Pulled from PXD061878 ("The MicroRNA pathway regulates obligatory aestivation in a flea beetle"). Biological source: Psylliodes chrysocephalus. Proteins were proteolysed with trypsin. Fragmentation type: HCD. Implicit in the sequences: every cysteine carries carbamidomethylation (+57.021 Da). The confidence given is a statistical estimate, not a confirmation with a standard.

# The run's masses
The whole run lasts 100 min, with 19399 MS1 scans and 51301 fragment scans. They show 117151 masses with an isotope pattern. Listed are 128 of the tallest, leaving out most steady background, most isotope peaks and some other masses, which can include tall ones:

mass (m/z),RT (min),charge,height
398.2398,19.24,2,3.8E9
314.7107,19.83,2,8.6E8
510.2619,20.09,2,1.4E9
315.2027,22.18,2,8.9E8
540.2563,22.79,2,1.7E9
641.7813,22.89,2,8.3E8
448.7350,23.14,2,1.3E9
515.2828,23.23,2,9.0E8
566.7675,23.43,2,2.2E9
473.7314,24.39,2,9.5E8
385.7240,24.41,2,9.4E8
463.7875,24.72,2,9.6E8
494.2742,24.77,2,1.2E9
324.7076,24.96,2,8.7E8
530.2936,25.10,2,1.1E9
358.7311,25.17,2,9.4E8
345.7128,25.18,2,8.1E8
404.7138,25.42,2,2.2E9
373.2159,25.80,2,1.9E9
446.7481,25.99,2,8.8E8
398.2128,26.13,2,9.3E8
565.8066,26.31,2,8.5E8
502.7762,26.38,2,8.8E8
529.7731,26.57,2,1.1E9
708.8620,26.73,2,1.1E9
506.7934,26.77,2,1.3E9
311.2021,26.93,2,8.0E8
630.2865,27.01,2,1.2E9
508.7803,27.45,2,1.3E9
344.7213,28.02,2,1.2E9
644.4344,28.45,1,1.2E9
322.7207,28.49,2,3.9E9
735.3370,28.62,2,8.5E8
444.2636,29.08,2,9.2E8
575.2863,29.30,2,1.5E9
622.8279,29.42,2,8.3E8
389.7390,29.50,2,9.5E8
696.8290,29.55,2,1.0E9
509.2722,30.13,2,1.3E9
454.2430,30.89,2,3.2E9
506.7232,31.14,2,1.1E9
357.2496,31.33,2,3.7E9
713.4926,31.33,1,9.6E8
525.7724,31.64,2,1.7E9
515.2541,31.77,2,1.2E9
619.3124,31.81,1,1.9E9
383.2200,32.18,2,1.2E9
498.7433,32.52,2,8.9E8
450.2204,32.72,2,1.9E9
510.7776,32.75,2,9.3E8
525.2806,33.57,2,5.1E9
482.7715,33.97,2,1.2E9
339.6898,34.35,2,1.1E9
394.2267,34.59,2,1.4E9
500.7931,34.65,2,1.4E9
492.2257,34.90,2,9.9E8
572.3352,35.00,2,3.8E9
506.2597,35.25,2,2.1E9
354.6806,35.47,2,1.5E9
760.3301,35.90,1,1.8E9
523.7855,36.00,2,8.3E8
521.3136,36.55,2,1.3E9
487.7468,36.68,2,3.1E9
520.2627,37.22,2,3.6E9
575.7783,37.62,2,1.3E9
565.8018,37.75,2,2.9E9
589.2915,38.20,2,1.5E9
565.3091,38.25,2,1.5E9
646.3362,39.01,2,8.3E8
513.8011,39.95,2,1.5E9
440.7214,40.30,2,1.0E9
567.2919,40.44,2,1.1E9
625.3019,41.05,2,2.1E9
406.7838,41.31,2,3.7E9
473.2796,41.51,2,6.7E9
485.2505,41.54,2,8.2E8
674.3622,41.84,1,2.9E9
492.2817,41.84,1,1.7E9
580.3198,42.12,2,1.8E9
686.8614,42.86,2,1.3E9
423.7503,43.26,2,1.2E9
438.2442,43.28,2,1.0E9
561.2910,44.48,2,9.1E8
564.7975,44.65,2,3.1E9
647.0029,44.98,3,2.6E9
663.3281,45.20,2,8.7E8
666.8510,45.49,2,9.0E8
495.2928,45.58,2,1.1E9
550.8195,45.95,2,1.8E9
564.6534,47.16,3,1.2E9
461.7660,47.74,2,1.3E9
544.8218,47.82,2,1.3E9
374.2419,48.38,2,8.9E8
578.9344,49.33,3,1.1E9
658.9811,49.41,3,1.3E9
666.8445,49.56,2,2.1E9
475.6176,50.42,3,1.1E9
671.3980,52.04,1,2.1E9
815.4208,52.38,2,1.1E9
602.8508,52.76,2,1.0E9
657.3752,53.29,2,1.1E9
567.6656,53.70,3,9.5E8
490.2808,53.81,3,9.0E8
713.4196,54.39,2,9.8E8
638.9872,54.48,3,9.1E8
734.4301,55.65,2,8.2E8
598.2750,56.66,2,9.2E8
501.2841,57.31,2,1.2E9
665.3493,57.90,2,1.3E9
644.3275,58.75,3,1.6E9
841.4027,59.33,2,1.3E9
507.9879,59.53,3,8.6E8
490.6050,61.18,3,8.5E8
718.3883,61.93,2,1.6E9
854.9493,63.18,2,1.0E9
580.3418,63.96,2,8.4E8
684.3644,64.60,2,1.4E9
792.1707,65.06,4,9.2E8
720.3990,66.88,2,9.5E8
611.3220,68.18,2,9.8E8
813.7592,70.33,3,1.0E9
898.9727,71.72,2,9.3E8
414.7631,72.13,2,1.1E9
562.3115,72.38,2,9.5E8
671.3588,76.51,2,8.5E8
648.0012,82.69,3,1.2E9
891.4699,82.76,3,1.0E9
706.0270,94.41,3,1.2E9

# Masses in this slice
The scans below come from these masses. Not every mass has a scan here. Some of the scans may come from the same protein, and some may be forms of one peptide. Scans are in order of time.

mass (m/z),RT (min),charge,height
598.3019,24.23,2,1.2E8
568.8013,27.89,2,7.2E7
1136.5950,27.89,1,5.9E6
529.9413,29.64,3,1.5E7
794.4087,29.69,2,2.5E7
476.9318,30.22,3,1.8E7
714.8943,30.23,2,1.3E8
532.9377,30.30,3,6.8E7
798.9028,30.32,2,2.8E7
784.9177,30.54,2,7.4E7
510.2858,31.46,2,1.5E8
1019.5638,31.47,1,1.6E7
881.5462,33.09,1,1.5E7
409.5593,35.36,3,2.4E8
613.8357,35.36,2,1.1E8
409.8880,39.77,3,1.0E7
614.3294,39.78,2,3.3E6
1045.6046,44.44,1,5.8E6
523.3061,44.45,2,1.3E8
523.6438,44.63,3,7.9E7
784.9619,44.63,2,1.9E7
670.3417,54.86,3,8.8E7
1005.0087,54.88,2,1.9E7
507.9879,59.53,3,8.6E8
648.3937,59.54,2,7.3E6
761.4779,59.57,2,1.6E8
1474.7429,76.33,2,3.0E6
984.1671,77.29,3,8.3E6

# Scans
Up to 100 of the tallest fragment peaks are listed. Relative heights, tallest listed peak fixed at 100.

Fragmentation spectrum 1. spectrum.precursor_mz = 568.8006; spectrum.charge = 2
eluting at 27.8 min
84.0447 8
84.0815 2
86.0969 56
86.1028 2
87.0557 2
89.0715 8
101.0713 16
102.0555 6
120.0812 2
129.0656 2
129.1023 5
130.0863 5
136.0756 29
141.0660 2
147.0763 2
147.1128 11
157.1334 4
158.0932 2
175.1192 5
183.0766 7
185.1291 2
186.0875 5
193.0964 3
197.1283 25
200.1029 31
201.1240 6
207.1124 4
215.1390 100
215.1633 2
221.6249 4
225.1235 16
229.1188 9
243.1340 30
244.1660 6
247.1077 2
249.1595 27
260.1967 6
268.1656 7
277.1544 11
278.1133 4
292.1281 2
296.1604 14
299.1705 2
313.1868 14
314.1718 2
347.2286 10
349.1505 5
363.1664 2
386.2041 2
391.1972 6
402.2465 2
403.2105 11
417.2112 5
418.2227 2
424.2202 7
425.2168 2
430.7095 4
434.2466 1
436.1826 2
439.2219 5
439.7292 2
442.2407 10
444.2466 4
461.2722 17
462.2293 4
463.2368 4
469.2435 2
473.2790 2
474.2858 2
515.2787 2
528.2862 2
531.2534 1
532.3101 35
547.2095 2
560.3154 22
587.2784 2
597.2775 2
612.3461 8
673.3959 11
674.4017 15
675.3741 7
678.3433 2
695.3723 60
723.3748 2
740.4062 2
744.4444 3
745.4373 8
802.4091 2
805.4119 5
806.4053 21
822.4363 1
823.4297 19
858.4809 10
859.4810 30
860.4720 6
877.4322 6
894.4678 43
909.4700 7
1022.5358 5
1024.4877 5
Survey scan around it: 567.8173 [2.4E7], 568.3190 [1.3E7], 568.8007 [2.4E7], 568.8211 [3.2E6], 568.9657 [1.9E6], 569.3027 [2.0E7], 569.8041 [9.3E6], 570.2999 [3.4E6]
Peak annotations: [(147.1128, "y1 +K"), (260.1967, "y2 +L"), (347.2286, "y3 +S"), (461.2722, "y4 +N"), (532.3101, "y5 +A"), (695.3723, "y6 +Y"), (823.4297, "y7 +Q"), (894.4678, "y8 +A"), (243.1340, "b2 +EL"), (314.1718, "b3 +A"), (129.1023, "y1-H2O"), (130.0863, "y1-NH3"), (444.2466, "y4-NH3"), (515.2787, "y5-NH3"), (678.3433, "y6-NH3"), (806.4053, "y7-NH3"), (403.2105, "y7-H2O++"), (439.2219, "y8-NH3++"), (225.1235, "b2-H2O"), (296.1604, "b3-H2O"), (424.2202, "b4-H2O"), (587.2784, "b5-H2O"), (102.0555, "a1"), (215.1390, "a2"), (157.1334, "LA-CO internal"), (158.0932, "AN-CO internal"), (185.1291, "LA internal"), (186.0875, "AN internal"), (200.1029, "AQ internal"), (201.1240, "SL internal"), (292.1281, "QY internal"), (313.1868, "LAQ internal"), (349.1505, "YAN internal"), (363.1664, "AQY internal"), (386.2041, "ANSL internal"), (436.1826, "YANS internal"), (84.0447, "E-H2O immonium"), (84.0815, "K-NH3 immonium"), (86.0969, "L/I immonium"), (87.0557, "N immonium"), (101.0713, "Q immonium"), (136.0756, "Y immonium")]
Proposed sequence: ELAQYANSLK
Reliability: 99%
Source protein: Cytochrome b-c1 complex subunit 2, mitochondrial (PSYICH_LOCUS1411, A0A9P0G6Y1)

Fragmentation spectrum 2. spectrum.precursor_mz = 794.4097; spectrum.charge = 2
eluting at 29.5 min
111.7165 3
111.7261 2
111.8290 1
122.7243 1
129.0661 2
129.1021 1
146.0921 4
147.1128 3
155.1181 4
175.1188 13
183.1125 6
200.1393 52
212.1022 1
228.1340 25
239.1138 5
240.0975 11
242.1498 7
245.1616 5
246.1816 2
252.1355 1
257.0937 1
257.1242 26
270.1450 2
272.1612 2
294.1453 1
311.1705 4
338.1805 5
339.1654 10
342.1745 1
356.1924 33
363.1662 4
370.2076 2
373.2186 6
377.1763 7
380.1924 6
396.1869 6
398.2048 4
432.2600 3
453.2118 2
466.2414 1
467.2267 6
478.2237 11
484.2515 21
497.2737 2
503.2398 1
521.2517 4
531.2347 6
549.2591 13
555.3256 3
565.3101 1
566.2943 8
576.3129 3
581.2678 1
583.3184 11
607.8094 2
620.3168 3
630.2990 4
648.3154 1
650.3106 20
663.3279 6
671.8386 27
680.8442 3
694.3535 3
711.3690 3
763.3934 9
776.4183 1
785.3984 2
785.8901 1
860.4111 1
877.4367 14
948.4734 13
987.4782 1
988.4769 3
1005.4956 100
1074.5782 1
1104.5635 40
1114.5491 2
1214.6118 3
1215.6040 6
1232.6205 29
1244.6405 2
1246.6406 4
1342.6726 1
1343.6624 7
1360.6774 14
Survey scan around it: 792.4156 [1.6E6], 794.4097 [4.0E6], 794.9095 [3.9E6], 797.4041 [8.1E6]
Peak annotations: [(175.1188, "y1 +R"), (377.1763, "y3 +SD"), (478.2237, "y4 +T"), (549.2591, "y5 +A"), (650.3106, "y6 +T"), (763.3934, "y7 +L"), (877.4367, "y8 +N"), (948.4734, "y9 +A"), (1005.4956, "y10 +G"), (1104.5635, "y11 +V"), (1232.6205, "y12 +Q"), (1360.6774, "y13 +Q"), (680.8442, "y13++"), (228.1340, "b2 +NI"), (356.1924, "b3 +Q"), (484.2515, "b4 +Q"), (583.3184, "b5 +V"), (860.4111, "y8-NH3"), (987.4782, "y10-H2O"), (988.4769, "y10-NH3"), (1214.6118, "y12-H2O"), (1215.6040, "y12-NH3"), (607.8094, "y12-H2O++"), (1342.6726, "y13-H2O"), (1343.6624, "y13-NH3"), (671.8386, "y13-H2O++"), (338.1805, "b3-H2O"), (339.1654, "b3-NH3"), (466.2414, "b4-H2O"), (467.2267, "b4-NH3"), (565.3101, "b5-H2O"), (566.2943, "b5-NH3"), (694.3535, "b7-NH3"), (200.1393, "a2"), (555.3256, "a5"), (785.3984, "precursor-H2O++"), (785.8901, "precursor-NH3++"), (129.0661, "GA internal"), (242.1498, "IQ internal"), (257.1242, "QQ internal"), (342.1745, "VGAN internal"), (370.2076, "IQQ internal")]
Proposed sequence: NIQQVGANLTATSDR
Reliability: 99%
Source protein: Cytochrome b-c1 complex subunit 2, mitochondrial (PSYICH_LOCUS1411, A0A9P0G6Y1)

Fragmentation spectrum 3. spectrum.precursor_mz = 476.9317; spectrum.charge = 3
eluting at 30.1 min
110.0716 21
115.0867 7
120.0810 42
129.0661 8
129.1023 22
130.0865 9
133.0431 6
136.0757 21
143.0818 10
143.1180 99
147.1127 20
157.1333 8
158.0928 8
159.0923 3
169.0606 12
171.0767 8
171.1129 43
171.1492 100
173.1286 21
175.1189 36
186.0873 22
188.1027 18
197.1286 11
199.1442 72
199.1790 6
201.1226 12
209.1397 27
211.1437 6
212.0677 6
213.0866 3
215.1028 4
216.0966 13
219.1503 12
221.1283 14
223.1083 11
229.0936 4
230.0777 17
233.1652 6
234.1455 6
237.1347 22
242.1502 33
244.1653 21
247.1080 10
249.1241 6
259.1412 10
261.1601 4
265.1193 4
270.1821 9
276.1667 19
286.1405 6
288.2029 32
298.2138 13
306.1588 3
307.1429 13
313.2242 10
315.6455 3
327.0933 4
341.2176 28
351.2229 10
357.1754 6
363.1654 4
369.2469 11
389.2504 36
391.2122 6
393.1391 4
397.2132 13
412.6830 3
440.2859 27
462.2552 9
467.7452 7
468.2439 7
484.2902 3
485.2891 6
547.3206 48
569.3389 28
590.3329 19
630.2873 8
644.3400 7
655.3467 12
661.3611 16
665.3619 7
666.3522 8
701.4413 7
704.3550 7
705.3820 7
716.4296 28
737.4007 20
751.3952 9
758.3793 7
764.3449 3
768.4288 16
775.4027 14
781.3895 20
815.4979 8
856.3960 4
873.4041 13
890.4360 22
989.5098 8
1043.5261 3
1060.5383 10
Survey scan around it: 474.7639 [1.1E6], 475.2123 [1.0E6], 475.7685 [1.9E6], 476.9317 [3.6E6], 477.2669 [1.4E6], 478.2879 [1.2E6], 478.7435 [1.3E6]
Peak annotations: [(175.1189, "y1 +R"), (276.1667, "y2 +T"), (389.2504, "y3 +L"), (547.3206, "y5 +AS"), (661.3611, "y6 +N"), (775.4027, "y7 +N"), (890.4360, "y8 +D"), (989.5098, "y9 +V"), (1060.5383, "y10 +A"), (665.3619, "y13++ +VVA"), (199.1442, "b2 +VV"), (298.2138, "b3 +V"), (369.2469, "b4 +A"), (440.2859, "b5 +A"), (768.4288, "b8 +VDN"), (158.0928, "y1-NH3"), (259.1412, "y2-NH3"), (644.3400, "y6-NH3"), (758.3793, "y7-NH3"), (873.4041, "y8-NH3"), (1043.5261, "y10-NH3"), (751.3952, "b8-NH3"), (171.1492, "a2"), (242.1502, "VAA internal"), (270.1821, "VVA internal"), (286.1405, "AVD internal"), (341.2176, "VVAA internal"), (357.1754, "AAVD internal")]
Proposed sequence: VVVAAVDNNASLTR
Reliability: 99%
Source protein: Cytochrome b-c1 complex subunit 2, mitochondrial (PSYICH_LOCUS1411, A0A9P0G6Y1)

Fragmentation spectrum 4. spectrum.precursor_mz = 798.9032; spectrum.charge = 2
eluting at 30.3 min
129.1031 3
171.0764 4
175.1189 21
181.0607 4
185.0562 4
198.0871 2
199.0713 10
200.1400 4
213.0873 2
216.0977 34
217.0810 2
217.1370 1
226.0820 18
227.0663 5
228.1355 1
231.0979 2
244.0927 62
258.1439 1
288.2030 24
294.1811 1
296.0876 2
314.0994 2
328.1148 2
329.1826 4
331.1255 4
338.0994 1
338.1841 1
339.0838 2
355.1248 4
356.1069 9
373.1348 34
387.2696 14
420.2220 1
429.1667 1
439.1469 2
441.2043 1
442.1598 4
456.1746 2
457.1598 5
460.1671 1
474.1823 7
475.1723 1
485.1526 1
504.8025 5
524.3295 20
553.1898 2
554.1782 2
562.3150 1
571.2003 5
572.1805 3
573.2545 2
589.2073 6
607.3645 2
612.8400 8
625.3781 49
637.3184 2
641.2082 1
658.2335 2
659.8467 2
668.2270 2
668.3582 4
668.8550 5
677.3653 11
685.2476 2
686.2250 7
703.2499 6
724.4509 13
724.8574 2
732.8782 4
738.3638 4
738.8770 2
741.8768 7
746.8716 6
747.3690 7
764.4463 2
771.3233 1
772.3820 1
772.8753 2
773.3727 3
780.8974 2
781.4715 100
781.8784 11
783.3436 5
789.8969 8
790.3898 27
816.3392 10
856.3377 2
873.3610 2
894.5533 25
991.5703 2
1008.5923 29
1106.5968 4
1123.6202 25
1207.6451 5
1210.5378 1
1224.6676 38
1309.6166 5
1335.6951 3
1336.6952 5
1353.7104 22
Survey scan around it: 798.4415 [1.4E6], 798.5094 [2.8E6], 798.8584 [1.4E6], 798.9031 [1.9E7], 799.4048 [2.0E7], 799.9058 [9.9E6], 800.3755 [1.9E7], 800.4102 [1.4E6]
Peak annotations: [(175.1189, "y1 +R"), (288.2030, "y2 +L"), (387.2696, "y3 +V"), (524.3295, "y4 +H"), (625.3781, "y5 +T"), (724.4509, "y6 +V"), (781.4715, "y7 +G"), (894.5533, "y8 +L"), (1008.5923, "y9 +N"), (504.8025, "y9++"), (1123.6202, "y10 +D"), (562.3150, "y10++"), (1224.6676, "y11 +T"), (612.8400, "y11++"), (1353.7104, "y12 +E"), (677.3653, "y12++"), (741.8768, "y13++ +E"), (244.0927, "b2 +NE"), (373.1348, "b3 +E"), (474.1823, "b4 +T"), (589.2073, "b5 +D"), (703.2499, "b6 +N"), (816.3392, "b7 +L"), (873.3610, "b8 +G"), (1210.5378, "b11 +VTH"), (1309.6166, "b12 +V"), (607.3645, "y5-H2O"), (764.4463, "y7-NH3"), (991.5703, "y9-NH3"), (1106.5968, "y10-NH3"), (1207.6451, "y11-NH3"), (1335.6951, "y12-H2O"), (1336.6952, "y12-NH3"), (668.3582, "y12-H2O++"), (668.8550, "y12-NH3++"), (732.8782, "y13-H2O++"), (226.0820, "b2-H2O"), (227.0663, "b2-NH3"), (355.1248, "b3-H2O"), (356.1069, "b3-NH3"), (456.1746, "b4-H2O"), (457.1598, "b4-NH3"), (571.2003, "b5-H2O"), (572.1805, "b5-NH3"), (685.2476, "b6-H2O"), (686.2250, "b6-NH3"), (856.3377, "b8-NH3"), (216.0977, "a2"), (789.8969, "precursor-H2O++"), (790.3898, "precursor-NH3++"), (199.0713, "TD-H2O internal"), (200.1400, "NL-CO internal"), (213.0873, "ET-H2O internal"), (217.0810, "TD internal"), (228.1355, "NL internal"), (231.0979, "ET internal"), (258.1439, "GVT internal"), (331.1255, "TDN internal"), (338.1841, "VTH internal"), (460.1671, "ETDN internal")]
Proposed sequence: NEETDNLGVTHVLR
Reliability: 99%
Source protein: Cytochrome b-c1 complex subunit 2, mitochondrial (PSYICH_LOCUS1411, A0A9P0G6Y1)

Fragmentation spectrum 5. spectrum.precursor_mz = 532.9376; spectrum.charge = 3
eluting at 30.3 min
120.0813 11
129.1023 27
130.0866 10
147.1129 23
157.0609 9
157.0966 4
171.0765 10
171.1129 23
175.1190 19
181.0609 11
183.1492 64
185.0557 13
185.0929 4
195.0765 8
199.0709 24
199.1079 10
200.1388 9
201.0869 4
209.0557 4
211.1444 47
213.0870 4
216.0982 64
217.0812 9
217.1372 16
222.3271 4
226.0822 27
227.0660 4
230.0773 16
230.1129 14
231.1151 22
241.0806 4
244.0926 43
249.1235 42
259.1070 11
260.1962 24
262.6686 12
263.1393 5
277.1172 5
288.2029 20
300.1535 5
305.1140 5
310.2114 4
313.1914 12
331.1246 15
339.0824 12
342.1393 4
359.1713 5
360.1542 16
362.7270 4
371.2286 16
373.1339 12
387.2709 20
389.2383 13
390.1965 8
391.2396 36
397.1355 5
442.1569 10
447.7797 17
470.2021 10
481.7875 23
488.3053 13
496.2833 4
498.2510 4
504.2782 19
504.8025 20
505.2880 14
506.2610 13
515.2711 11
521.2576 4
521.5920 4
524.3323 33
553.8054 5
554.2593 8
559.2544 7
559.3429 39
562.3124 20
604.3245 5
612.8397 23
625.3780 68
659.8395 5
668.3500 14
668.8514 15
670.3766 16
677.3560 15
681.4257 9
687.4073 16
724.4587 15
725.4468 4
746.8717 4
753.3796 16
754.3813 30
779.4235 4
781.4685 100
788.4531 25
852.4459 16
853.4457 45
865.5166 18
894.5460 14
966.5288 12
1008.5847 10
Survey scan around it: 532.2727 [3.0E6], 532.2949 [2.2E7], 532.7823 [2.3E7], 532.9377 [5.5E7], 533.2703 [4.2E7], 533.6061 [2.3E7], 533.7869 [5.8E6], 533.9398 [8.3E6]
Same neutral mass as scan 4, at another charge and at about the same time. Shared peaks include that scan's y6, y7, y8, y9, y9++, y10++, y11++ and y12++.
Peak annotations: [(175.1190, "y1 +R"), (288.2029, "y2 +L"), (387.2709, "y3 +V"), (524.3323, "y4 +H"), (262.6686, "y4++"), (625.3780, "y5 +T"), (313.1914, "y5++"), (724.4587, "y6 +V"), (362.7270, "y6++"), (781.4685, "y7 +G"), (391.2396, "y7++"), (894.5460, "y8 +L"), (447.7797, "y8++"), (1008.5847, "y9 +N"), (504.8025, "y9++"), (562.3124, "y10++ +D"), (612.8397, "y11++ +T"), (677.3560, "y12++ +E"), (244.0926, "b2 +NE"), (373.1339, "b3 +E"), (496.2833, "y9-NH3++"), (553.8054, "y10-NH3++"), (604.3245, "y11-NH3++"), (668.3500, "y12-H2O++"), (668.8514, "y12-NH3++"), (226.0822, "b2-H2O"), (227.0660, "b2-NH3"), (216.0982, "a2"), (331.1246, "TDN internal"), (371.2286, "LGVT internal")]
Proposed sequence: NEETDNLGVTHVLR
Reliability: 99%
Source protein: Cytochrome b-c1 complex subunit 2, mitochondrial (PSYICH_LOCUS1411, A0A9P0G6Y1)

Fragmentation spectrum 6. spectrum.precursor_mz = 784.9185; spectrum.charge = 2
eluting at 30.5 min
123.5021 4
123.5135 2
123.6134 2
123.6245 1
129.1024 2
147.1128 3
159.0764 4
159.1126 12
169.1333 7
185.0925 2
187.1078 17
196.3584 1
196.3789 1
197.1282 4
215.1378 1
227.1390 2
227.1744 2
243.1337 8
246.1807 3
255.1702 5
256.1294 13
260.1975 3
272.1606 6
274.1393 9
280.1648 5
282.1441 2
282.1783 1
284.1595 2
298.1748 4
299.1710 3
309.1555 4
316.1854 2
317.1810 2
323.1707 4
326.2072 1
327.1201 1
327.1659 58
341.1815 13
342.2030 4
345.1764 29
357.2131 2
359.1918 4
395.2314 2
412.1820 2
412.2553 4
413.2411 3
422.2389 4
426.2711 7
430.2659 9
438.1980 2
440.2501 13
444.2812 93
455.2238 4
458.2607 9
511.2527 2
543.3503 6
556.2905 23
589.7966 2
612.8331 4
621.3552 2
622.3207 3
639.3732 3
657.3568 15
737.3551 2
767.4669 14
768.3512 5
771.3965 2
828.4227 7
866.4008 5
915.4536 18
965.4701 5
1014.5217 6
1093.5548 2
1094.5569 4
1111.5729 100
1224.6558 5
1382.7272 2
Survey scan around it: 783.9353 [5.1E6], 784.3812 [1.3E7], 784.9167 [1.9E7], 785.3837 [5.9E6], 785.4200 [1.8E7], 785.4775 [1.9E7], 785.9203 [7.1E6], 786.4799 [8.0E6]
Peak annotations: [(147.1128, "y1 +K"), (246.1807, "y2 +V"), (657.3568, "y6"), (771.3965, "y7 +N"), (828.4227, "y8 +G"), (915.4536, "y9 +S"), (1014.5217, "y10 +V"), (1111.5729, "y11 +P"), (556.2905, "y11++"), (1224.6558, "y12 +L"), (612.8331, "y12++"), (1382.7272, "y14 +SA"), (187.1078, "b2 +SV"), (274.1393, "b3 +S"), (345.1764, "b4 +A"), (458.2607, "b5 +L"), (129.1024, "y1-H2O"), (357.2131, "y3-H2O"), (1093.5548, "y11-H2O"), (1094.5569, "y11-NH3"), (256.1294, "b3-H2O"), (327.1659, "b4-H2O"), (440.2501, "b5-H2O"), (159.1126, "a2"), (317.1810, "a4"), (430.2659, "a5"), (159.0764, "SA internal"), (169.1333, "PV-CO internal"), (197.1282, "PV internal"), (272.1606, "SAL internal"), (284.1595, "PVS internal"), (341.1815, "PVSG internal"), (412.1820, "PNAE internal"), (455.2238, "PVSGN internal"), (511.2527, "PNAEV internal")]
Proposed sequence: SVSALPVSGNPNAEVK
Reliability: 99%
Source protein: Cytochrome b-c1 complex subunit 2, mitochondrial (PSYICH_LOCUS1411, A0A9P0G6Y1)

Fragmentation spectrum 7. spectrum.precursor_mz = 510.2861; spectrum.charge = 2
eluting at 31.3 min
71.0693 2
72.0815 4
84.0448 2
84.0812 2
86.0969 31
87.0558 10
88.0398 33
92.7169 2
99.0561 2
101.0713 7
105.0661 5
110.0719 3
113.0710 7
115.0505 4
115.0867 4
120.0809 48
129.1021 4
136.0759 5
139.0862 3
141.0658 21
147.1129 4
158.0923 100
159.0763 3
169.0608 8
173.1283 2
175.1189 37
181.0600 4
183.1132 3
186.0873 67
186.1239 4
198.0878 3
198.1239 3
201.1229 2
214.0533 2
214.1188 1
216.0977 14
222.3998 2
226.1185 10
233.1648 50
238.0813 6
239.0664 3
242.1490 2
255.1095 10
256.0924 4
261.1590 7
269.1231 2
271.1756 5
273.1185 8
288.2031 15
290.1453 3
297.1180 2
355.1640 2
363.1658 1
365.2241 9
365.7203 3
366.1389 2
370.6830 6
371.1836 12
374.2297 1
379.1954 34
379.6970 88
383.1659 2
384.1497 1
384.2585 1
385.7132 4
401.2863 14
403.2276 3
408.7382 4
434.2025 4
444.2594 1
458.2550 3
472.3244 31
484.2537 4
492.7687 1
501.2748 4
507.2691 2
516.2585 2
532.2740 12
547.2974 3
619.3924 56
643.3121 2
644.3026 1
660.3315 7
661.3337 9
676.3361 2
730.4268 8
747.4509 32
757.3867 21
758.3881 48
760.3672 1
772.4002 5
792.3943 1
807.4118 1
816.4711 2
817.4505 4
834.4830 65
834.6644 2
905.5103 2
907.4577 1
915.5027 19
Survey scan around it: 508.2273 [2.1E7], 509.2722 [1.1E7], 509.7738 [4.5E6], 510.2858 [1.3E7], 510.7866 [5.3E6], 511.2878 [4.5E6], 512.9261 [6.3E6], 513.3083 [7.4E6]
Peak annotations: [(175.1189, "y1 +R"), (288.2031, "y2 +I"), (401.2863, "y3 +I"), (472.3244, "y4 +A"), (619.3924, "y5 +F"), (747.4509, "y6 +Q"), (374.2297, "y6++"), (834.4830, "y7 +S"), (186.0873, "b2 +NA"), (273.1185, "b3 +S"), (271.1756, "y2-NH3"), (384.2585, "y3-NH3"), (730.4268, "y6-NH3"), (816.4711, "y7-H2O"), (817.4505, "y7-NH3"), (408.7382, "y7-H2O++"), (444.2594, "y8-H2O++"), (169.0608, "b2-NH3"), (255.1095, "b3-H2O"), (256.0924, "b3-NH3"), (383.1659, "b4-H2O"), (384.1497, "b4-NH3"), (87.0558, "a1"), (158.0923, "a2"), (501.2748, "precursor-H2O++"), (141.0658, "AS-H2O internal"), (159.0763, "AS internal"), (198.0878, "SQ-H2O internal"), (216.0977, "SQ internal"), (363.1658, "SQF internal"), (434.2025, "ASQF internal"), (84.0448, "Q-NH3 immonium"), (86.0969, "L/I immonium"), (101.0713, "Q immonium"), (120.0809, "F immonium")]
Proposed sequence: NASQFAIIR
Reliability: 99%
Source protein: Cytochrome b-c1 complex subunit 2, mitochondrial (PSYICH_LOCUS1411, A0A9P0G6Y1)

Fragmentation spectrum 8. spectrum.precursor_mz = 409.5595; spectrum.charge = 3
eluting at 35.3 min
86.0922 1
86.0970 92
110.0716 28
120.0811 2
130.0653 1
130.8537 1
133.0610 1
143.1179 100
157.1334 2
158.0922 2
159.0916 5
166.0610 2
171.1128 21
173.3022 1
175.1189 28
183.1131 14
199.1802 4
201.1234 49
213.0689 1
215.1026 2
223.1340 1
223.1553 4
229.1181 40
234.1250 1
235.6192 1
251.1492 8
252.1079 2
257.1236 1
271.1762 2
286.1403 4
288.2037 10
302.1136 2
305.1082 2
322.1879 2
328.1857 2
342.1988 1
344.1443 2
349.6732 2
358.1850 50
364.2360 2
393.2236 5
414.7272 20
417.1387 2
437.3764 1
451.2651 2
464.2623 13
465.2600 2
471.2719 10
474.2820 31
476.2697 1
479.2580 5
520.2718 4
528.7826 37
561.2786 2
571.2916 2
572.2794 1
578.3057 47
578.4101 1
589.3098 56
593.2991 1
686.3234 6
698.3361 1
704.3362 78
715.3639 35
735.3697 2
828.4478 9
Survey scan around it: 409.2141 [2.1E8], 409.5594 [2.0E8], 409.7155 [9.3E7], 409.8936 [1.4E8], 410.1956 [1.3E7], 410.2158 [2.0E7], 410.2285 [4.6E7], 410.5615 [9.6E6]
Peak annotations: [(175.1189, "y1 +R"), (322.1879, "y2 +F"), (393.2236, "y3 +A"), (464.2623, "y4 +A"), (578.3057, "y5 +N"), (715.3639, "y6 +H"), (358.1850, "y6++"), (828.4478, "y7 +L"), (414.7272, "y7++"), (471.2719, "y8++ +L"), (528.7826, "y9++ +D"), (171.1128, "b2 +AV"), (286.1403, "b3 +D"), (158.0922, "y1-NH3"), (561.2786, "y5-NH3"), (698.3361, "y6-NH3"), (349.6732, "y6-NH3++"), (520.2718, "y9-NH3++"), (143.1179, "a2"), (201.1234, "DL-CO internal"), (215.1026, "VD internal"), (223.1553, "LH-CO internal"), (229.1181, "DL internal"), (251.1492, "LH internal"), (252.1079, "HN internal"), (257.1236, "NAA internal"), (328.1857, "VDL internal"), (364.2360, "LLH internal"), (479.2580, "DLLH internal"), (86.0970, "L/I immonium"), (110.0716, "H immonium"), (120.0811, "F immonium")]
Proposed sequence: AVDLLHNAAFR
Reliability: 99%
Source protein: Cytochrome b-c1 complex subunit 2, mitochondrial (PSYICH_LOCUS1411, A0A9P0G6Y1)

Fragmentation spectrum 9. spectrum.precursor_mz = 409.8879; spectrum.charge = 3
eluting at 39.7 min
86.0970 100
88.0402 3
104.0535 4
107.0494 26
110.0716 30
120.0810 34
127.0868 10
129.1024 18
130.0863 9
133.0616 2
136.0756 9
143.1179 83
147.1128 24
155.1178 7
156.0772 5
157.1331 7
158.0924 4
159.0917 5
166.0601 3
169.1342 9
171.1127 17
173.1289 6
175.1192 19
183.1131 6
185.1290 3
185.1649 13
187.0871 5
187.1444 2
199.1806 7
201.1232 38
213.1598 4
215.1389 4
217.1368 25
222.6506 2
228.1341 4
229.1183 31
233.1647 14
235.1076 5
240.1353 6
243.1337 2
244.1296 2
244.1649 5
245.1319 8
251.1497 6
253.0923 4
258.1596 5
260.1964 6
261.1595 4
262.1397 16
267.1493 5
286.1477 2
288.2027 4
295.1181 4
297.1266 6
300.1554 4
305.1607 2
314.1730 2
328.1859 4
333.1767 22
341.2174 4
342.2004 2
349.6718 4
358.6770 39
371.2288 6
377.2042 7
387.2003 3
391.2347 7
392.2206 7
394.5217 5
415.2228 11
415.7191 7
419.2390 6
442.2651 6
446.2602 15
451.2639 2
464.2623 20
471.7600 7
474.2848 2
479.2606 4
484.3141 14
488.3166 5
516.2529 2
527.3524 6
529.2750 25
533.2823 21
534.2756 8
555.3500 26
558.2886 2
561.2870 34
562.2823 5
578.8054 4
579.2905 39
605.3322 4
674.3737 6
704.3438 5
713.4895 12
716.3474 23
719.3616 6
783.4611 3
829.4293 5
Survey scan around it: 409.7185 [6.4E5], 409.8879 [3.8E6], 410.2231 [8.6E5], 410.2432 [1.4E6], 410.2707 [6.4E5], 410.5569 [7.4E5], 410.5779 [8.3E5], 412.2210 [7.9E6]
Against scan 8, the neutral mass is about 0.99 Da heavier. Shared peaks include that scan's b2, y1 and y4. Moved by the same mass, divided by the ion's charge: scan 8's y5 to 579.2905, y6 to 716.3474, y6++ to 358.6770, y7 to 829.4293, y7++ to 415.2228.
Peak annotations: [(175.1192, "y1 +R"), (464.2623, "y4 +AAF"), (579.2905, "y5 +N[+0.9840]"), (716.3474, "y6 +H"), (358.6770, "y6++"), (829.4293, "y7 +L"), (415.2228, "y7++"), (471.7600, "y8++ +L"), (529.2750, "y9++ +D"), (578.8054, "y10++ +V"), (171.1127, "b2 +AV"), (158.0924, "y1-NH3"), (305.1607, "y2-NH3"), (143.1179, "a2"), (201.1232, "DL-CO internal"), (229.1183, "DL internal"), (251.1497, "LH internal"), (253.0923, "HN[+0.9840] internal"), (328.1859, "VDL internal"), (342.2004, "DLL internal"), (479.2606, "DLLH internal"), (86.0970, "L/I immonium"), (88.0402, "D immonium"), (110.0716, "H immonium"), (120.0810, "F immonium")]
Proposed sequence: AVDLLHN[+0.9840]AAFR
Reliability: 99%
Source protein: Cytochrome b-c1 complex subunit 2, mitochondrial (PSYICH_LOCUS1411, A0A9P0G6Y1)

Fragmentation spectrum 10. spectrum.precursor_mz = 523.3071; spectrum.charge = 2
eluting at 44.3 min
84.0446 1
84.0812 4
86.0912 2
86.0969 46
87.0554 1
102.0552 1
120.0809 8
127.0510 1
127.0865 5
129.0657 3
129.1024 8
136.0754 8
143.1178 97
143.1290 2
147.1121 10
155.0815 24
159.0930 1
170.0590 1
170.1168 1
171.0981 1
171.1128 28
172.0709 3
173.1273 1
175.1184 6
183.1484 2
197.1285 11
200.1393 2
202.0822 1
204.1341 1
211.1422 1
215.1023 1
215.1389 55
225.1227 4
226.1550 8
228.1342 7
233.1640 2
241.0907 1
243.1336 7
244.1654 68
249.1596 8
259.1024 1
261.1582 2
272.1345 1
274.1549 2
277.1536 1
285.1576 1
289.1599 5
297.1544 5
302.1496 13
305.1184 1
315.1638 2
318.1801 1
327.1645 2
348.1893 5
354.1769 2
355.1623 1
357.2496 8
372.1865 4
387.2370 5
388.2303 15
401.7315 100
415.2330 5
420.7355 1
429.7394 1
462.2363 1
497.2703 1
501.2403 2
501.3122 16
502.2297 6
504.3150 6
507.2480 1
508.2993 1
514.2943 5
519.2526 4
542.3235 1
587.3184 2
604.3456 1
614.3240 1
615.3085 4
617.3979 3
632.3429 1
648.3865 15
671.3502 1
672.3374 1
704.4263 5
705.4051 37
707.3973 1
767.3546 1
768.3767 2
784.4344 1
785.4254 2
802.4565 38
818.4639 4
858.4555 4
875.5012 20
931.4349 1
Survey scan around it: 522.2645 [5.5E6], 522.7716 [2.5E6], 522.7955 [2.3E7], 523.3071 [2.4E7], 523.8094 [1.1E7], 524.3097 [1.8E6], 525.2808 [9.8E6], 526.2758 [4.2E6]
Peak annotations: [(147.1121, "y1 +K"), (244.1654, "y2 +P"), (357.2496, "y3 +I"), (504.3150, "y4 +F"), (617.3979, "y5 +L"), (704.4263, "y6 +S"), (818.4639, "y7 +N"), (875.5012, "y8 +G"), (171.1128, "b2 +GL"), (228.1342, "b3 +G"), (802.4565, "b8"), (129.1024, "y1-H2O"), (226.1550, "y2-H2O"), (858.4555, "y8-NH3"), (429.7394, "y8-NH3++"), (671.3502, "b7-H2O"), (672.3374, "b7-NH3"), (784.4344, "b8-H2O"), (785.4254, "b8-NH3"), (143.1178, "a2"), (200.1393, "a3"), (514.2943, "precursor-H2O++"), (172.0709, "GN internal"), (183.1484, "IP-CO internal"), (202.0822, "NS internal"), (211.1422, "IP internal"), (233.1640, "LF-CO internal"), (241.0907, "GNS-H2O internal"), (259.1024, "GNS internal"), (261.1582, "LF internal"), (285.1576, "LGN internal"), (297.1544, "NSL-H2O internal"), (315.1638, "NSL internal"), (348.1893, "SLF internal"), (372.1865, "LGNS internal"), (462.2363, "NSLF internal"), (84.0812, "K-NH3 immonium"), (86.0969, "L/I immonium"), (87.0554, "N immonium"), (120.0809, "F immonium")]
Proposed sequence: GLGNSLFIPK
Reliability: 99%
Source protein: Cytochrome b-c1 complex subunit 2, mitochondrial (PSYICH_LOCUS1411, A0A9P0G6Y1)

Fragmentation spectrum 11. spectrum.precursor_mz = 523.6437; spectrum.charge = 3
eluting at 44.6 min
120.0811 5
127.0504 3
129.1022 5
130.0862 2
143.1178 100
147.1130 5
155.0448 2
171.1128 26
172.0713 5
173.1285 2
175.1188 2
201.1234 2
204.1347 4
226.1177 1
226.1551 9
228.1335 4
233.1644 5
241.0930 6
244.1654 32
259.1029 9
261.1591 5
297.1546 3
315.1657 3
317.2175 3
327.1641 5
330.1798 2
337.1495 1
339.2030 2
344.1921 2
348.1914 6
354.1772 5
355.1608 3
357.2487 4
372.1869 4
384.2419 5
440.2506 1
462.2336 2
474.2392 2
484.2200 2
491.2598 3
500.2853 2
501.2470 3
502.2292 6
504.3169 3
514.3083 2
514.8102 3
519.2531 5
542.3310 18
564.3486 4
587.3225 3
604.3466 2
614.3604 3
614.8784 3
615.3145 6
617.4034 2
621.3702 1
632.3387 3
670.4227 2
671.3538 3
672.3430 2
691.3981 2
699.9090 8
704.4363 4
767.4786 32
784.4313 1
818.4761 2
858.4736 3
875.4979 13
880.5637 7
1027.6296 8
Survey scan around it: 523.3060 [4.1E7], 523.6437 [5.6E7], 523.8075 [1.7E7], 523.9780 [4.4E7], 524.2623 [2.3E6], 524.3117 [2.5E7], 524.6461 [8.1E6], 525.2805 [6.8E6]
Relative to scan 10, the neutral mass is about 523.31 Da heavier. Recurring here: that scan's b2, b3 and y1. Shifted by that mass: that scan's y2 to 767.4786 (y7 here), y3 to 880.5637 (y8 here), y4 to 1027.6296 (y9 here).
Peak annotations: [(147.1130, "y1 +K"), (204.1347, "y2 +G"), (317.2175, "y3 +I"), (542.3310, "y5 +PQ"), (670.4227, "y6 +K"), (767.4786, "y7 +P"), (384.2419, "y7++"), (880.5637, "y8 +I"), (1027.6296, "y9 +F"), (699.9090, "y13++"), (171.1128, "b2 +GL"), (228.1335, "b3 +G"), (129.1022, "y1-H2O"), (130.0862, "y1-NH3"), (691.3981, "y13-NH3++"), (671.3538, "b7-H2O"), (672.3430, "b7-NH3"), (784.4313, "b8-H2O"), (143.1178, "a2"), (172.0713, "GN internal"), (173.1285, "SL-CO internal"), (201.1234, "SL internal"), (226.1177, "PQ internal"), (226.1551, "PK internal"), (233.1644, "LF-CO internal"), (241.0930, "GNS-H2O internal"), (259.1029, "GNS internal"), (261.1591, "LF internal"), (297.1546, "NSL-H2O internal"), (315.1657, "NSL internal"), (330.1798, "SLF-H2O internal"), (339.2030, "PQI internal"), (348.1914, "SLF internal"), (372.1869, "LGNS internal"), (462.2336, "NSLF internal"), (564.3486, "PKPQI internal"), (621.3702, "PKPQIG internal"), (120.0811, "F immonium")]
Proposed sequence: GLGNSLFIPKPQIGK
Reliability: 98%
Source protein: Cytochrome b-c1 complex subunit 2, mitochondrial (PSYICH_LOCUS1411, A0A9P0G6Y1)

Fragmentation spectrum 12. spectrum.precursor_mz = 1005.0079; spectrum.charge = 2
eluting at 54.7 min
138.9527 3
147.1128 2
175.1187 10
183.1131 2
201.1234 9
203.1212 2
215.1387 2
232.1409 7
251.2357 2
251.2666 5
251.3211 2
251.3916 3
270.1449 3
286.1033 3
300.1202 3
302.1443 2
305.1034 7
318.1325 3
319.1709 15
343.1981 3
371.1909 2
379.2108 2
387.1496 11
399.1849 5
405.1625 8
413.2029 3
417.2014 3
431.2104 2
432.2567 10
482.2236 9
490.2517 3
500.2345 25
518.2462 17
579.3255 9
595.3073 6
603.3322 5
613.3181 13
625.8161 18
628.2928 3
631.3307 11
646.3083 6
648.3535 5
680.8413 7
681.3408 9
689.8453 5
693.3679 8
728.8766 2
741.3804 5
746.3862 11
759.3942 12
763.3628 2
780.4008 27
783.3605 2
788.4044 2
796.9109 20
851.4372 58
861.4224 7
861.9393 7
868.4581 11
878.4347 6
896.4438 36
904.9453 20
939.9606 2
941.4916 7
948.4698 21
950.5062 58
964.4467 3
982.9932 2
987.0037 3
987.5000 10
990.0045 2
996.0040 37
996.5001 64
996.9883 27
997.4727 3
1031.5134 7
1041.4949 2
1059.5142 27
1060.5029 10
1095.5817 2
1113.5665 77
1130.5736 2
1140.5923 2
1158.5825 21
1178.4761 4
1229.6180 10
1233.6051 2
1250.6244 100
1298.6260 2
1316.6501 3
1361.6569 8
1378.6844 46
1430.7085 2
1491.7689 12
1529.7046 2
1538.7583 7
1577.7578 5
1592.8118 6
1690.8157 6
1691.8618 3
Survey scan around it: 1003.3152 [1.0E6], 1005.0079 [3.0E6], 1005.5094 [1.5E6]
Peak annotations: [(175.1187, "y1 +R"), (232.1409, "y2 +G"), (319.1709, "y3 +S"), (432.2567, "y4 +L"), (579.3255, "y5 +F"), (693.3679, "y6 +N"), (780.4008, "y7 +S"), (851.4372, "y8 +A"), (950.5062, "y9 +V"), (1113.5665, "y10 +Y"), (1250.6244, "y11 +H"), (625.8161, "y11++"), (1378.6844, "y12 +Q"), (689.8453, "y12++"), (1491.7689, "y13 +L"), (746.3862, "y13++"), (1592.8118, "y14 +T"), (796.9109, "y14++"), (861.4224, "y15++ +E"), (904.9453, "y16++ +S"), (948.4698, "y17++ +S"), (201.1234, "b2 +IS"), (417.2014, "b4 +SE"), (518.2462, "b5 +T"), (631.3307, "b6 +L"), (759.3942, "b7 +Q"), (896.4438, "b8 +H"), (1059.5142, "b9 +Y"), (1158.5825, "b10 +V"), (1229.6180, "b11 +A"), (1316.6501, "b12 +S"), (1430.7085, "b13 +N"), (1577.7578, "b14 +F"), (302.1443, "y3-NH3"), (763.3628, "y7-NH3"), (1233.6051, "y11-NH3"), (1361.6569, "y12-NH3"), (680.8413, "y12-H2O++"), (681.3408, "y12-NH3++"), (788.4044, "y14-NH3++"), (939.9606, "y17-NH3++"), (183.1131, "b2-H2O"), (270.1449, "b3-H2O"), (399.1849, "b4-H2O"), (500.2345, "b5-H2O"), (613.3181, "b6-H2O"), (741.3804, "b7-H2O"), (878.4347, "b8-H2O"), (1041.4949, "b9-H2O"), (1298.6260, "b12-H2O"), (490.2517, "a5"), (603.3322, "a6"), (868.4581, "a8"), (1031.5134, "a9"), (996.0040, "precursor-H2O++"), (996.5001, "precursor-NH3++"), (215.1387, "TL internal"), (343.1981, "TLQ internal"), (379.2108, "LQH internal"), (405.1625, "SSET internal"), (431.2104, "SETL internal")]
Proposed sequence: ISSETLQHYVASNFLSGR
Reliability: 99%
Source protein: Cytochrome b-c1 complex subunit 2, mitochondrial (PSYICH_LOCUS1411, A0A9P0G6Y1)

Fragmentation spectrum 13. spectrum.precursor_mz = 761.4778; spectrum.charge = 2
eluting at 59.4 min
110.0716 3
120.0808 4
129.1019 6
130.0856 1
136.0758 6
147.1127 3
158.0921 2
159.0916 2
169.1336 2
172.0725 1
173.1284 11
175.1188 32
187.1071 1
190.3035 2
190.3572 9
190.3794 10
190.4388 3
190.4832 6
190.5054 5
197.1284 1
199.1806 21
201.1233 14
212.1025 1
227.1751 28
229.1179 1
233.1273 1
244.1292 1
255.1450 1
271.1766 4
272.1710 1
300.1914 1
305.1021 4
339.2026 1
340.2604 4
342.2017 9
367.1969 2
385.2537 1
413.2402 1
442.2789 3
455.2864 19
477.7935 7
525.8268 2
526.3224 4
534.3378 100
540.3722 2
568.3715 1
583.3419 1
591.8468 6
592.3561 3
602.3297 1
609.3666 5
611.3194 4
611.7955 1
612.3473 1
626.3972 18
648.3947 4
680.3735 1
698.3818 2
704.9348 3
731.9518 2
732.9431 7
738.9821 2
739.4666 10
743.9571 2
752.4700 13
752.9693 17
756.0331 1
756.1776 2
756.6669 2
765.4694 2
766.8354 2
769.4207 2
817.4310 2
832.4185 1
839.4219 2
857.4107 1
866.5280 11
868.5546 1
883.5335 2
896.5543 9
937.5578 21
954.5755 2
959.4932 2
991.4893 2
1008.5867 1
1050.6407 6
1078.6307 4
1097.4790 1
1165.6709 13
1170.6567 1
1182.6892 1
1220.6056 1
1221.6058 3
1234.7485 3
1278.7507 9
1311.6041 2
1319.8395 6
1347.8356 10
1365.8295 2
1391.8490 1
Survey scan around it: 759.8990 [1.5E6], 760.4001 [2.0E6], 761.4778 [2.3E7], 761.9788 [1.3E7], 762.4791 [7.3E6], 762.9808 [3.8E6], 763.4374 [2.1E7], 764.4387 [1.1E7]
Peak annotations: [(175.1188, "y1 +R"), (626.3972, "y5"), (883.5335, "y7 +TR"), (442.2789, "y7++"), (954.5755, "y8 +A"), (477.7935, "y8++"), (534.3378, "y9++ +I"), (1182.6892, "y10 +D"), (591.8468, "y10++"), (648.3947, "y11++ +L"), (704.9348, "y12++ +L"), (227.1751, "b2 +LL"), (340.2604, "b3 +L"), (455.2864, "b4 +D"), (568.3715, "b5 +I"), (896.5543, "b8 +ATR"), (1234.7485, "b11 +PLQ"), (1347.8356, "b12 +L"), (158.0921, "y1-NH3"), (271.1766, "y2-NH3"), (609.3666, "y5-NH3"), (765.4694, "y6-NH3"), (866.5280, "y7-NH3"), (937.5578, "y8-NH3"), (1050.6407, "y9-NH3"), (525.8268, "y9-NH3++"), (1165.6709, "y10-NH3"), (583.3419, "y10-NH3++"), (1278.7507, "y11-NH3"), (1391.8490, "y12-NH3"), (199.1806, "a2"), (540.3722, "a5"), (868.5546, "a8"), (1319.8395, "a12"), (752.4700, "precursor-H2O++"), (752.9693, "precursor-NH3++"), (229.1179, "LD internal"), (339.2026, "PLQ internal"), (342.2017, "LLD internal"), (413.2402, "LDIA internal")]
Proposed sequence: LLLDIATRPLQLR
Reliability: 99%
Source protein: Cytochrome b-c1 complex subunit 2, mitochondrial (PSYICH_LOCUS1411, A0A9P0G6Y1)
Likely co-fragmented peptide: SLVSFM[+15.9949]YDDKPVLASPEIPR (3+, m/z 760.72): b2 201.1233, y2 272.1710, b3 300.1914, y3 385.2537, y6 698.3818, y7 769.4207, y10 1078.6307

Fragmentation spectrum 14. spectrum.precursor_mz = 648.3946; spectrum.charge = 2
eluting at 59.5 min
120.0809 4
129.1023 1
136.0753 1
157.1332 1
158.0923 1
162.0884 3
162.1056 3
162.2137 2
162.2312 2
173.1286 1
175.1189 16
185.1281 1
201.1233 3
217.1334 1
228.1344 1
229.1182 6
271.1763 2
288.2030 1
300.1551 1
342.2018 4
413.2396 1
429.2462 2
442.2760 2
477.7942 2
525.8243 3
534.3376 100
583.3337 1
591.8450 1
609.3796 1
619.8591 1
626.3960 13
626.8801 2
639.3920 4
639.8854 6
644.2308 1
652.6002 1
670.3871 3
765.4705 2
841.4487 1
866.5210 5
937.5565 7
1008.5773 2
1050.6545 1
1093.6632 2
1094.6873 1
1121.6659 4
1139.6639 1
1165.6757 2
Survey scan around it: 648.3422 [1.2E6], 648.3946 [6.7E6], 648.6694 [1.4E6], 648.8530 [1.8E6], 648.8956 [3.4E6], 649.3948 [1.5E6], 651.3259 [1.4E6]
Compared with scan 13, the neutral mass is about 226.17 Da lighter. Shared peaks include that scan's y1, y5, y7++, y8++, y9++ and y10++. Moved by the same mass: scan 13's b4 to 229.1182 (b2 here), b5 to 342.2018 (b3 here), b8 to 670.3871 (b6 here), b11 to 1008.5773 (b9 here), b12 to 1121.6659 (b10 here).
Peak annotations: [(175.1189, "y1 +R"), (288.2030, "y2 +L"), (626.3960, "y5 +PLQ"), (442.2760, "y7++ +TR"), (477.7942, "y8++ +A"), (534.3376, "y9++ +I"), (591.8450, "y10++ +D"), (229.1182, "b2 +LD"), (342.2018, "b3 +I"), (413.2396, "b4 +A"), (670.3871, "b6 +TR"), (1008.5773, "b9 +PLQ"), (1121.6659, "b10 +L"), (158.0923, "y1-NH3"), (271.1763, "y2-NH3"), (765.4705, "y6-NH3"), (866.5210, "y7-NH3"), (937.5565, "y8-NH3"), (525.8243, "y9-NH3++"), (1165.6757, "y10-NH3"), (583.3337, "y10-NH3++"), (201.1233, "a2"), (639.3920, "precursor-H2O++"), (639.8854, "precursor-NH3++"), (157.1332, "IA-CO internal"), (185.1281, "IA internal"), (300.1551, "DIA internal")]
Proposed sequence: LDIATRPLQLR
Reliability: 99%
Source protein: Cytochrome b-c1 complex subunit 2, mitochondrial (PSYICH_LOCUS1411, A0A9P0G6Y1)

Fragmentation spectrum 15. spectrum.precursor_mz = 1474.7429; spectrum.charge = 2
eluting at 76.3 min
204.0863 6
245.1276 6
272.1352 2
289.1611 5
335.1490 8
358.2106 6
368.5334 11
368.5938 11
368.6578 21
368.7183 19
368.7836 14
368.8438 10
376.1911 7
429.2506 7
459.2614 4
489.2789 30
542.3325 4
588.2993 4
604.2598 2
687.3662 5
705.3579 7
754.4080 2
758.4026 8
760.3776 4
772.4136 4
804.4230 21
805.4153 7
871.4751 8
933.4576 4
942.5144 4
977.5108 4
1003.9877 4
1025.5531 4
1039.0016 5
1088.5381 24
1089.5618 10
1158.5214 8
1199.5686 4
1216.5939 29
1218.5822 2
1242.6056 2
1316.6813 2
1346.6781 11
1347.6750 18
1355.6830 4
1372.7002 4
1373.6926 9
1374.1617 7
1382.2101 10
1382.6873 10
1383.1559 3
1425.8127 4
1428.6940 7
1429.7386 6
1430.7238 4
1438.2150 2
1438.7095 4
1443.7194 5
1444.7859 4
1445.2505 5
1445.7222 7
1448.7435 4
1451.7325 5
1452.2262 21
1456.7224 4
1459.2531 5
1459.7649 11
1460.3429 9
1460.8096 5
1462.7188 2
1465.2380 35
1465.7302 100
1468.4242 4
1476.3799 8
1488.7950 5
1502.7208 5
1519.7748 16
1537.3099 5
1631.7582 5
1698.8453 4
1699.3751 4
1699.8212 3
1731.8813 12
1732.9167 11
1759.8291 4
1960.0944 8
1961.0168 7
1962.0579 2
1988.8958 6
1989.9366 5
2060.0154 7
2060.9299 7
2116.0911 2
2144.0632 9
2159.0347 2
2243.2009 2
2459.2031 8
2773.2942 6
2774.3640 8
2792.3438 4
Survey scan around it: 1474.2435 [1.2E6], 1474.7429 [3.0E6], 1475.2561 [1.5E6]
Peak annotations: [(289.1611, "y2 +NR"), (376.1911, "y3 +S"), (489.2789, "y4 +L"), (705.3579, "y6 +SE"), (804.4230, "y7 +V"), (933.4576, "y8 +E"), (1216.5939, "y10 +PW"), (1372.7002, "y11 +R"), (1519.7748, "y12 +F"), (760.3776, "y12++"), (1003.9877, "y16++"), (1382.6873, "y23++"), (429.2506, "b4"), (542.3325, "b5 +L"), (772.4136, "b7 +TE"), (871.4751, "b8 +V"), (942.5144, "b9 +A"), (1429.7386, "b13"), (1732.9167, "b15 +FR"), (2774.3640, "b24"), (272.1352, "y2-NH3"), (1199.5686, "y10-NH3"), (1355.6830, "y11-NH3"), (1502.7208, "y12-NH3"), (1631.7582, "y13-NH3"), (1759.8291, "y14-NH3"), (1989.9366, "y16-NH3"), (2060.0154, "y17-H2O"), (2060.9299, "y17-NH3"), (2159.0347, "y18-H2O"), (1373.6926, "y23-H2O++"), (1374.1617, "y23-NH3++"), (1430.7238, "y24-NH3++"), (754.4080, "b7-H2O"), (1025.5531, "b10-H2O"), (1465.7302, "precursor-H2O++"), (245.1276, "PF internal"), (358.2106, "LPF internal"), (459.2614, "PFLT internal"), (588.2993, "PFLTE internal")]
Proposed sequence: ALPFLTEVATQ[+0.9840]QEFRPWEVSELSNR
Reliability: 45%
Next best: ALPFLTEVATQQEFRPWEVSELSNR picked at isotope +1 (confidence 40%); ALPFLTEVATQQ[+0.9840]EFRPWEVSELSNR (confidence 10%)
Source protein: Cytochrome b-c1 complex subunit 2, mitochondrial (PSYICH_LOCUS1411, A0A9P0G6Y1)

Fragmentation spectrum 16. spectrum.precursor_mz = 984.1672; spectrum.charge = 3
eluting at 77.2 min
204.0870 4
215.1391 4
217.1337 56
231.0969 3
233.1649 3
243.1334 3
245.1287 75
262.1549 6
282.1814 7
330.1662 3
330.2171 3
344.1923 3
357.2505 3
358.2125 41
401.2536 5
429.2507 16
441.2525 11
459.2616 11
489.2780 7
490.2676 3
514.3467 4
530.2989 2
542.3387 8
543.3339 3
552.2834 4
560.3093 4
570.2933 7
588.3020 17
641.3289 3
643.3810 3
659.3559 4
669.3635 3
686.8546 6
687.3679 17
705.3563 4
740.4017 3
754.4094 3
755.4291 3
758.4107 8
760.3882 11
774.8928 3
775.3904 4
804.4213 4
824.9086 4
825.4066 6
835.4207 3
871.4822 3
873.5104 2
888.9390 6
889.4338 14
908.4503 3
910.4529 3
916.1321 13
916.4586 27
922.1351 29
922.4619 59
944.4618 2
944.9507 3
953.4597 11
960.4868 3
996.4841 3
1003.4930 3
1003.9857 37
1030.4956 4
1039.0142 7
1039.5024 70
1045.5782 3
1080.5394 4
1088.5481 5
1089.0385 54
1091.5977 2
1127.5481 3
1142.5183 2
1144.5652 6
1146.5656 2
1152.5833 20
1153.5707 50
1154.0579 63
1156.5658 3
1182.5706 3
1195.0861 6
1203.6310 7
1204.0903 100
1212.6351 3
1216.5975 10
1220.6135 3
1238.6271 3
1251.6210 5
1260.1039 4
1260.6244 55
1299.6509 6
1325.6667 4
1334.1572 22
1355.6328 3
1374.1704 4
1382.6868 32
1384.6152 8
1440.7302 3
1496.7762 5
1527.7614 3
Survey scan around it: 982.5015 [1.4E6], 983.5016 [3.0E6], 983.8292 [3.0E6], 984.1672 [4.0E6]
Peak annotations: [(489.2780, "y4"), (705.3563, "y6 +SE"), (804.4213, "y7 +V"), (1216.5975, "y10 +PWE"), (686.8546, "y11++ +R"), (760.3882, "y12++ +F"), (824.9086, "y13++ +E"), (889.4338, "y14++ +Q[+0.9840]"), (953.4597, "y15++ +Q"), (1003.9857, "y16++ +T"), (1039.5024, "y17++ +A"), (1089.0385, "y18++ +V"), (1204.0903, "y20++ +TE"), (1260.6244, "y21++ +L"), (1334.1572, "y22++ +F"), (1382.6868, "y23++ +P"), (282.1814, "b3 +ALP"), (429.2507, "b4 +F"), (542.3387, "b5 +L"), (643.3810, "b6 +T"), (944.4618, "y15-H2O++"), (944.9507, "y15-NH3++"), (1030.4956, "y17-H2O++"), (1144.5652, "y19-H2O++"), (1195.0861, "y20-H2O++"), (1251.6210, "y21-H2O++"), (1374.1704, "y23-NH3++"), (754.4094, "b7-H2O"), (401.2536, "a4"), (215.1391, "LT internal"), (217.1337, "PF-CO internal"), (231.0969, "TE internal"), (243.1334, "EL internal"), (245.1287, "PF internal"), (330.1662, "TEV internal"), (358.2125, "LPF internal"), (459.2616, "PFLT internal"), (588.3020, "PFLTE internal"), (687.3679, "PFLTEV internal"), (825.4066, "y13++ 13C")]
Proposed sequence: ALPFLTEVATQQ[+0.9840]EFRPWEVSELSNR picked at isotope +2
Reliability: 55%
Next best: ALPFLTEVATQ[+0.9840]QEFRPWEVSELSNR picked at isotope +2 (confidence 30%)
Source protein: Cytochrome b-c1 complex subunit 2, mitochondrial (PSYICH_LOCUS1411, A0A9P0G6Y1)

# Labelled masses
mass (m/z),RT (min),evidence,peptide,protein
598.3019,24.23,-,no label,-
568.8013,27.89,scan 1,ELAQYANSLK,"Cytochrome b-c1 complex subunit 2, mitochondrial (A0A9P0G6Y1)"
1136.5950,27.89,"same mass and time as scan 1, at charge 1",ELAQYANSLK,"Cytochrome b-c1 complex subunit 2, mitochondrial (A0A9P0G6Y1)"
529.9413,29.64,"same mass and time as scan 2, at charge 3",NIQQVGANLTATSDR,"Cytochrome b-c1 complex subunit 2, mitochondrial (A0A9P0G6Y1)"
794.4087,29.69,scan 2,NIQQVGANLTATSDR,"Cytochrome b-c1 complex subunit 2, mitochondrial (A0A9P0G6Y1)"
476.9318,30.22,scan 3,VVVAAVDNNASLTR,"Cytochrome b-c1 complex subunit 2, mitochondrial (A0A9P0G6Y1)"
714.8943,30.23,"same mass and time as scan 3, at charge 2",VVVAAVDNNASLTR,"Cytochrome b-c1 complex subunit 2, mitochondrial (A0A9P0G6Y1)"
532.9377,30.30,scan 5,NEETDNLGVTHVLR,"Cytochrome b-c1 complex subunit 2, mitochondrial (A0A9P0G6Y1)"
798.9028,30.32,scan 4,NEETDNLGVTHVLR,"Cytochrome b-c1 complex subunit 2, mitochondrial (A0A9P0G6Y1)"
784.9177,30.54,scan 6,SVSALPVSGNPNAEVK,"Cytochrome b-c1 complex subunit 2, mitochondrial (A0A9P0G6Y1)"
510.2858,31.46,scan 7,NASQFAIIR,"Cytochrome b-c1 complex subunit 2, mitochondrial (A0A9P0G6Y1)"
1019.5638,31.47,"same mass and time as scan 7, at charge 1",NASQFAIIR,"Cytochrome b-c1 complex subunit 2, mitochondrial (A0A9P0G6Y1)"
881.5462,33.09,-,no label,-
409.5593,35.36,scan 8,AVDLLHNAAFR,"Cytochrome b-c1 complex subunit 2, mitochondrial (A0A9P0G6Y1)"
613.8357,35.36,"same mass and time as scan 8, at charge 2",AVDLLHNAAFR,"Cytochrome b-c1 complex subunit 2, mitochondrial (A0A9P0G6Y1)"
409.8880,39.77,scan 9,AVDLLHN[+0.9840]AAFR,"Cytochrome b-c1 complex subunit 2, mitochondrial (A0A9P0G6Y1)"
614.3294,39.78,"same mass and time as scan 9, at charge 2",AVDLLHN[+0.9840]AAFR,"Cytochrome b-c1 complex subunit 2, mitochondrial (A0A9P0G6Y1)"
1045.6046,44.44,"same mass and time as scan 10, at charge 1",GLGNSLFIPK,"Cytochrome b-c1 complex subunit 2, mitochondrial (A0A9P0G6Y1)"
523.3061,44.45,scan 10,GLGNSLFIPK,"Cytochrome b-c1 complex subunit 2, mitochondrial (A0A9P0G6Y1)"
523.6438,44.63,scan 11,GLGNSLFIPKPQIGK,"Cytochrome b-c1 complex subunit 2, mitochondrial (A0A9P0G6Y1)"
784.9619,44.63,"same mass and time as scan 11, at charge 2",GLGNSLFIPKPQIGK,"Cytochrome b-c1 complex subunit 2, mitochondrial (A0A9P0G6Y1)"
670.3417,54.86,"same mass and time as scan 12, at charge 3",ISSETLQHYVASNFLSGR,"Cytochrome b-c1 complex subunit 2, mitochondrial (A0A9P0G6Y1)"
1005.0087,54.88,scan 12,ISSETLQHYVASNFLSGR,"Cytochrome b-c1 complex subunit 2, mitochondrial (A0A9P0G6Y1)"
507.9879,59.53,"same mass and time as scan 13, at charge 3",LLLDIATRPLQLR,"Cytochrome b-c1 complex subunit 2, mitochondrial (A0A9P0G6Y1)"
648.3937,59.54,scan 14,LDIATRPLQLR,"Cytochrome b-c1 complex subunit 2, mitochondrial (A0A9P0G6Y1)"
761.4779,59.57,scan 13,LLLDIATRPLQLR,"Cytochrome b-c1 complex subunit 2, mitochondrial (A0A9P0G6Y1)"
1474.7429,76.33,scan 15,ALPFLTEVATQ[+0.9840]QEFRPWEVSELSNR (modification uncertain),"Cytochrome b-c1 complex subunit 2, mitochondrial (A0A9P0G6Y1)"
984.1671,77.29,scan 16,ALPFLTEVATQQ[+0.9840]EFRPWEVSELSNR picked at isotope +2 (uncertain),"Cytochrome b-c1 complex subunit 2, mitochondrial (A0A9P0G6Y1)"

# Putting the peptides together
- Scans 1, 2, 3, 4, 5, 6, 7, 8, 9, 10, 11, 12, 13, 14, 15 and 16: 13 peptides of Cytochrome b-c1 complex subunit 2, mitochondrial (PSYICH_LOCUS1411, A0A9P0G6Y1). These scans cover residues 20-35, 43-56, 67-80, 89-112, 129-177, 180-212 and 224-233 of its 442 residues.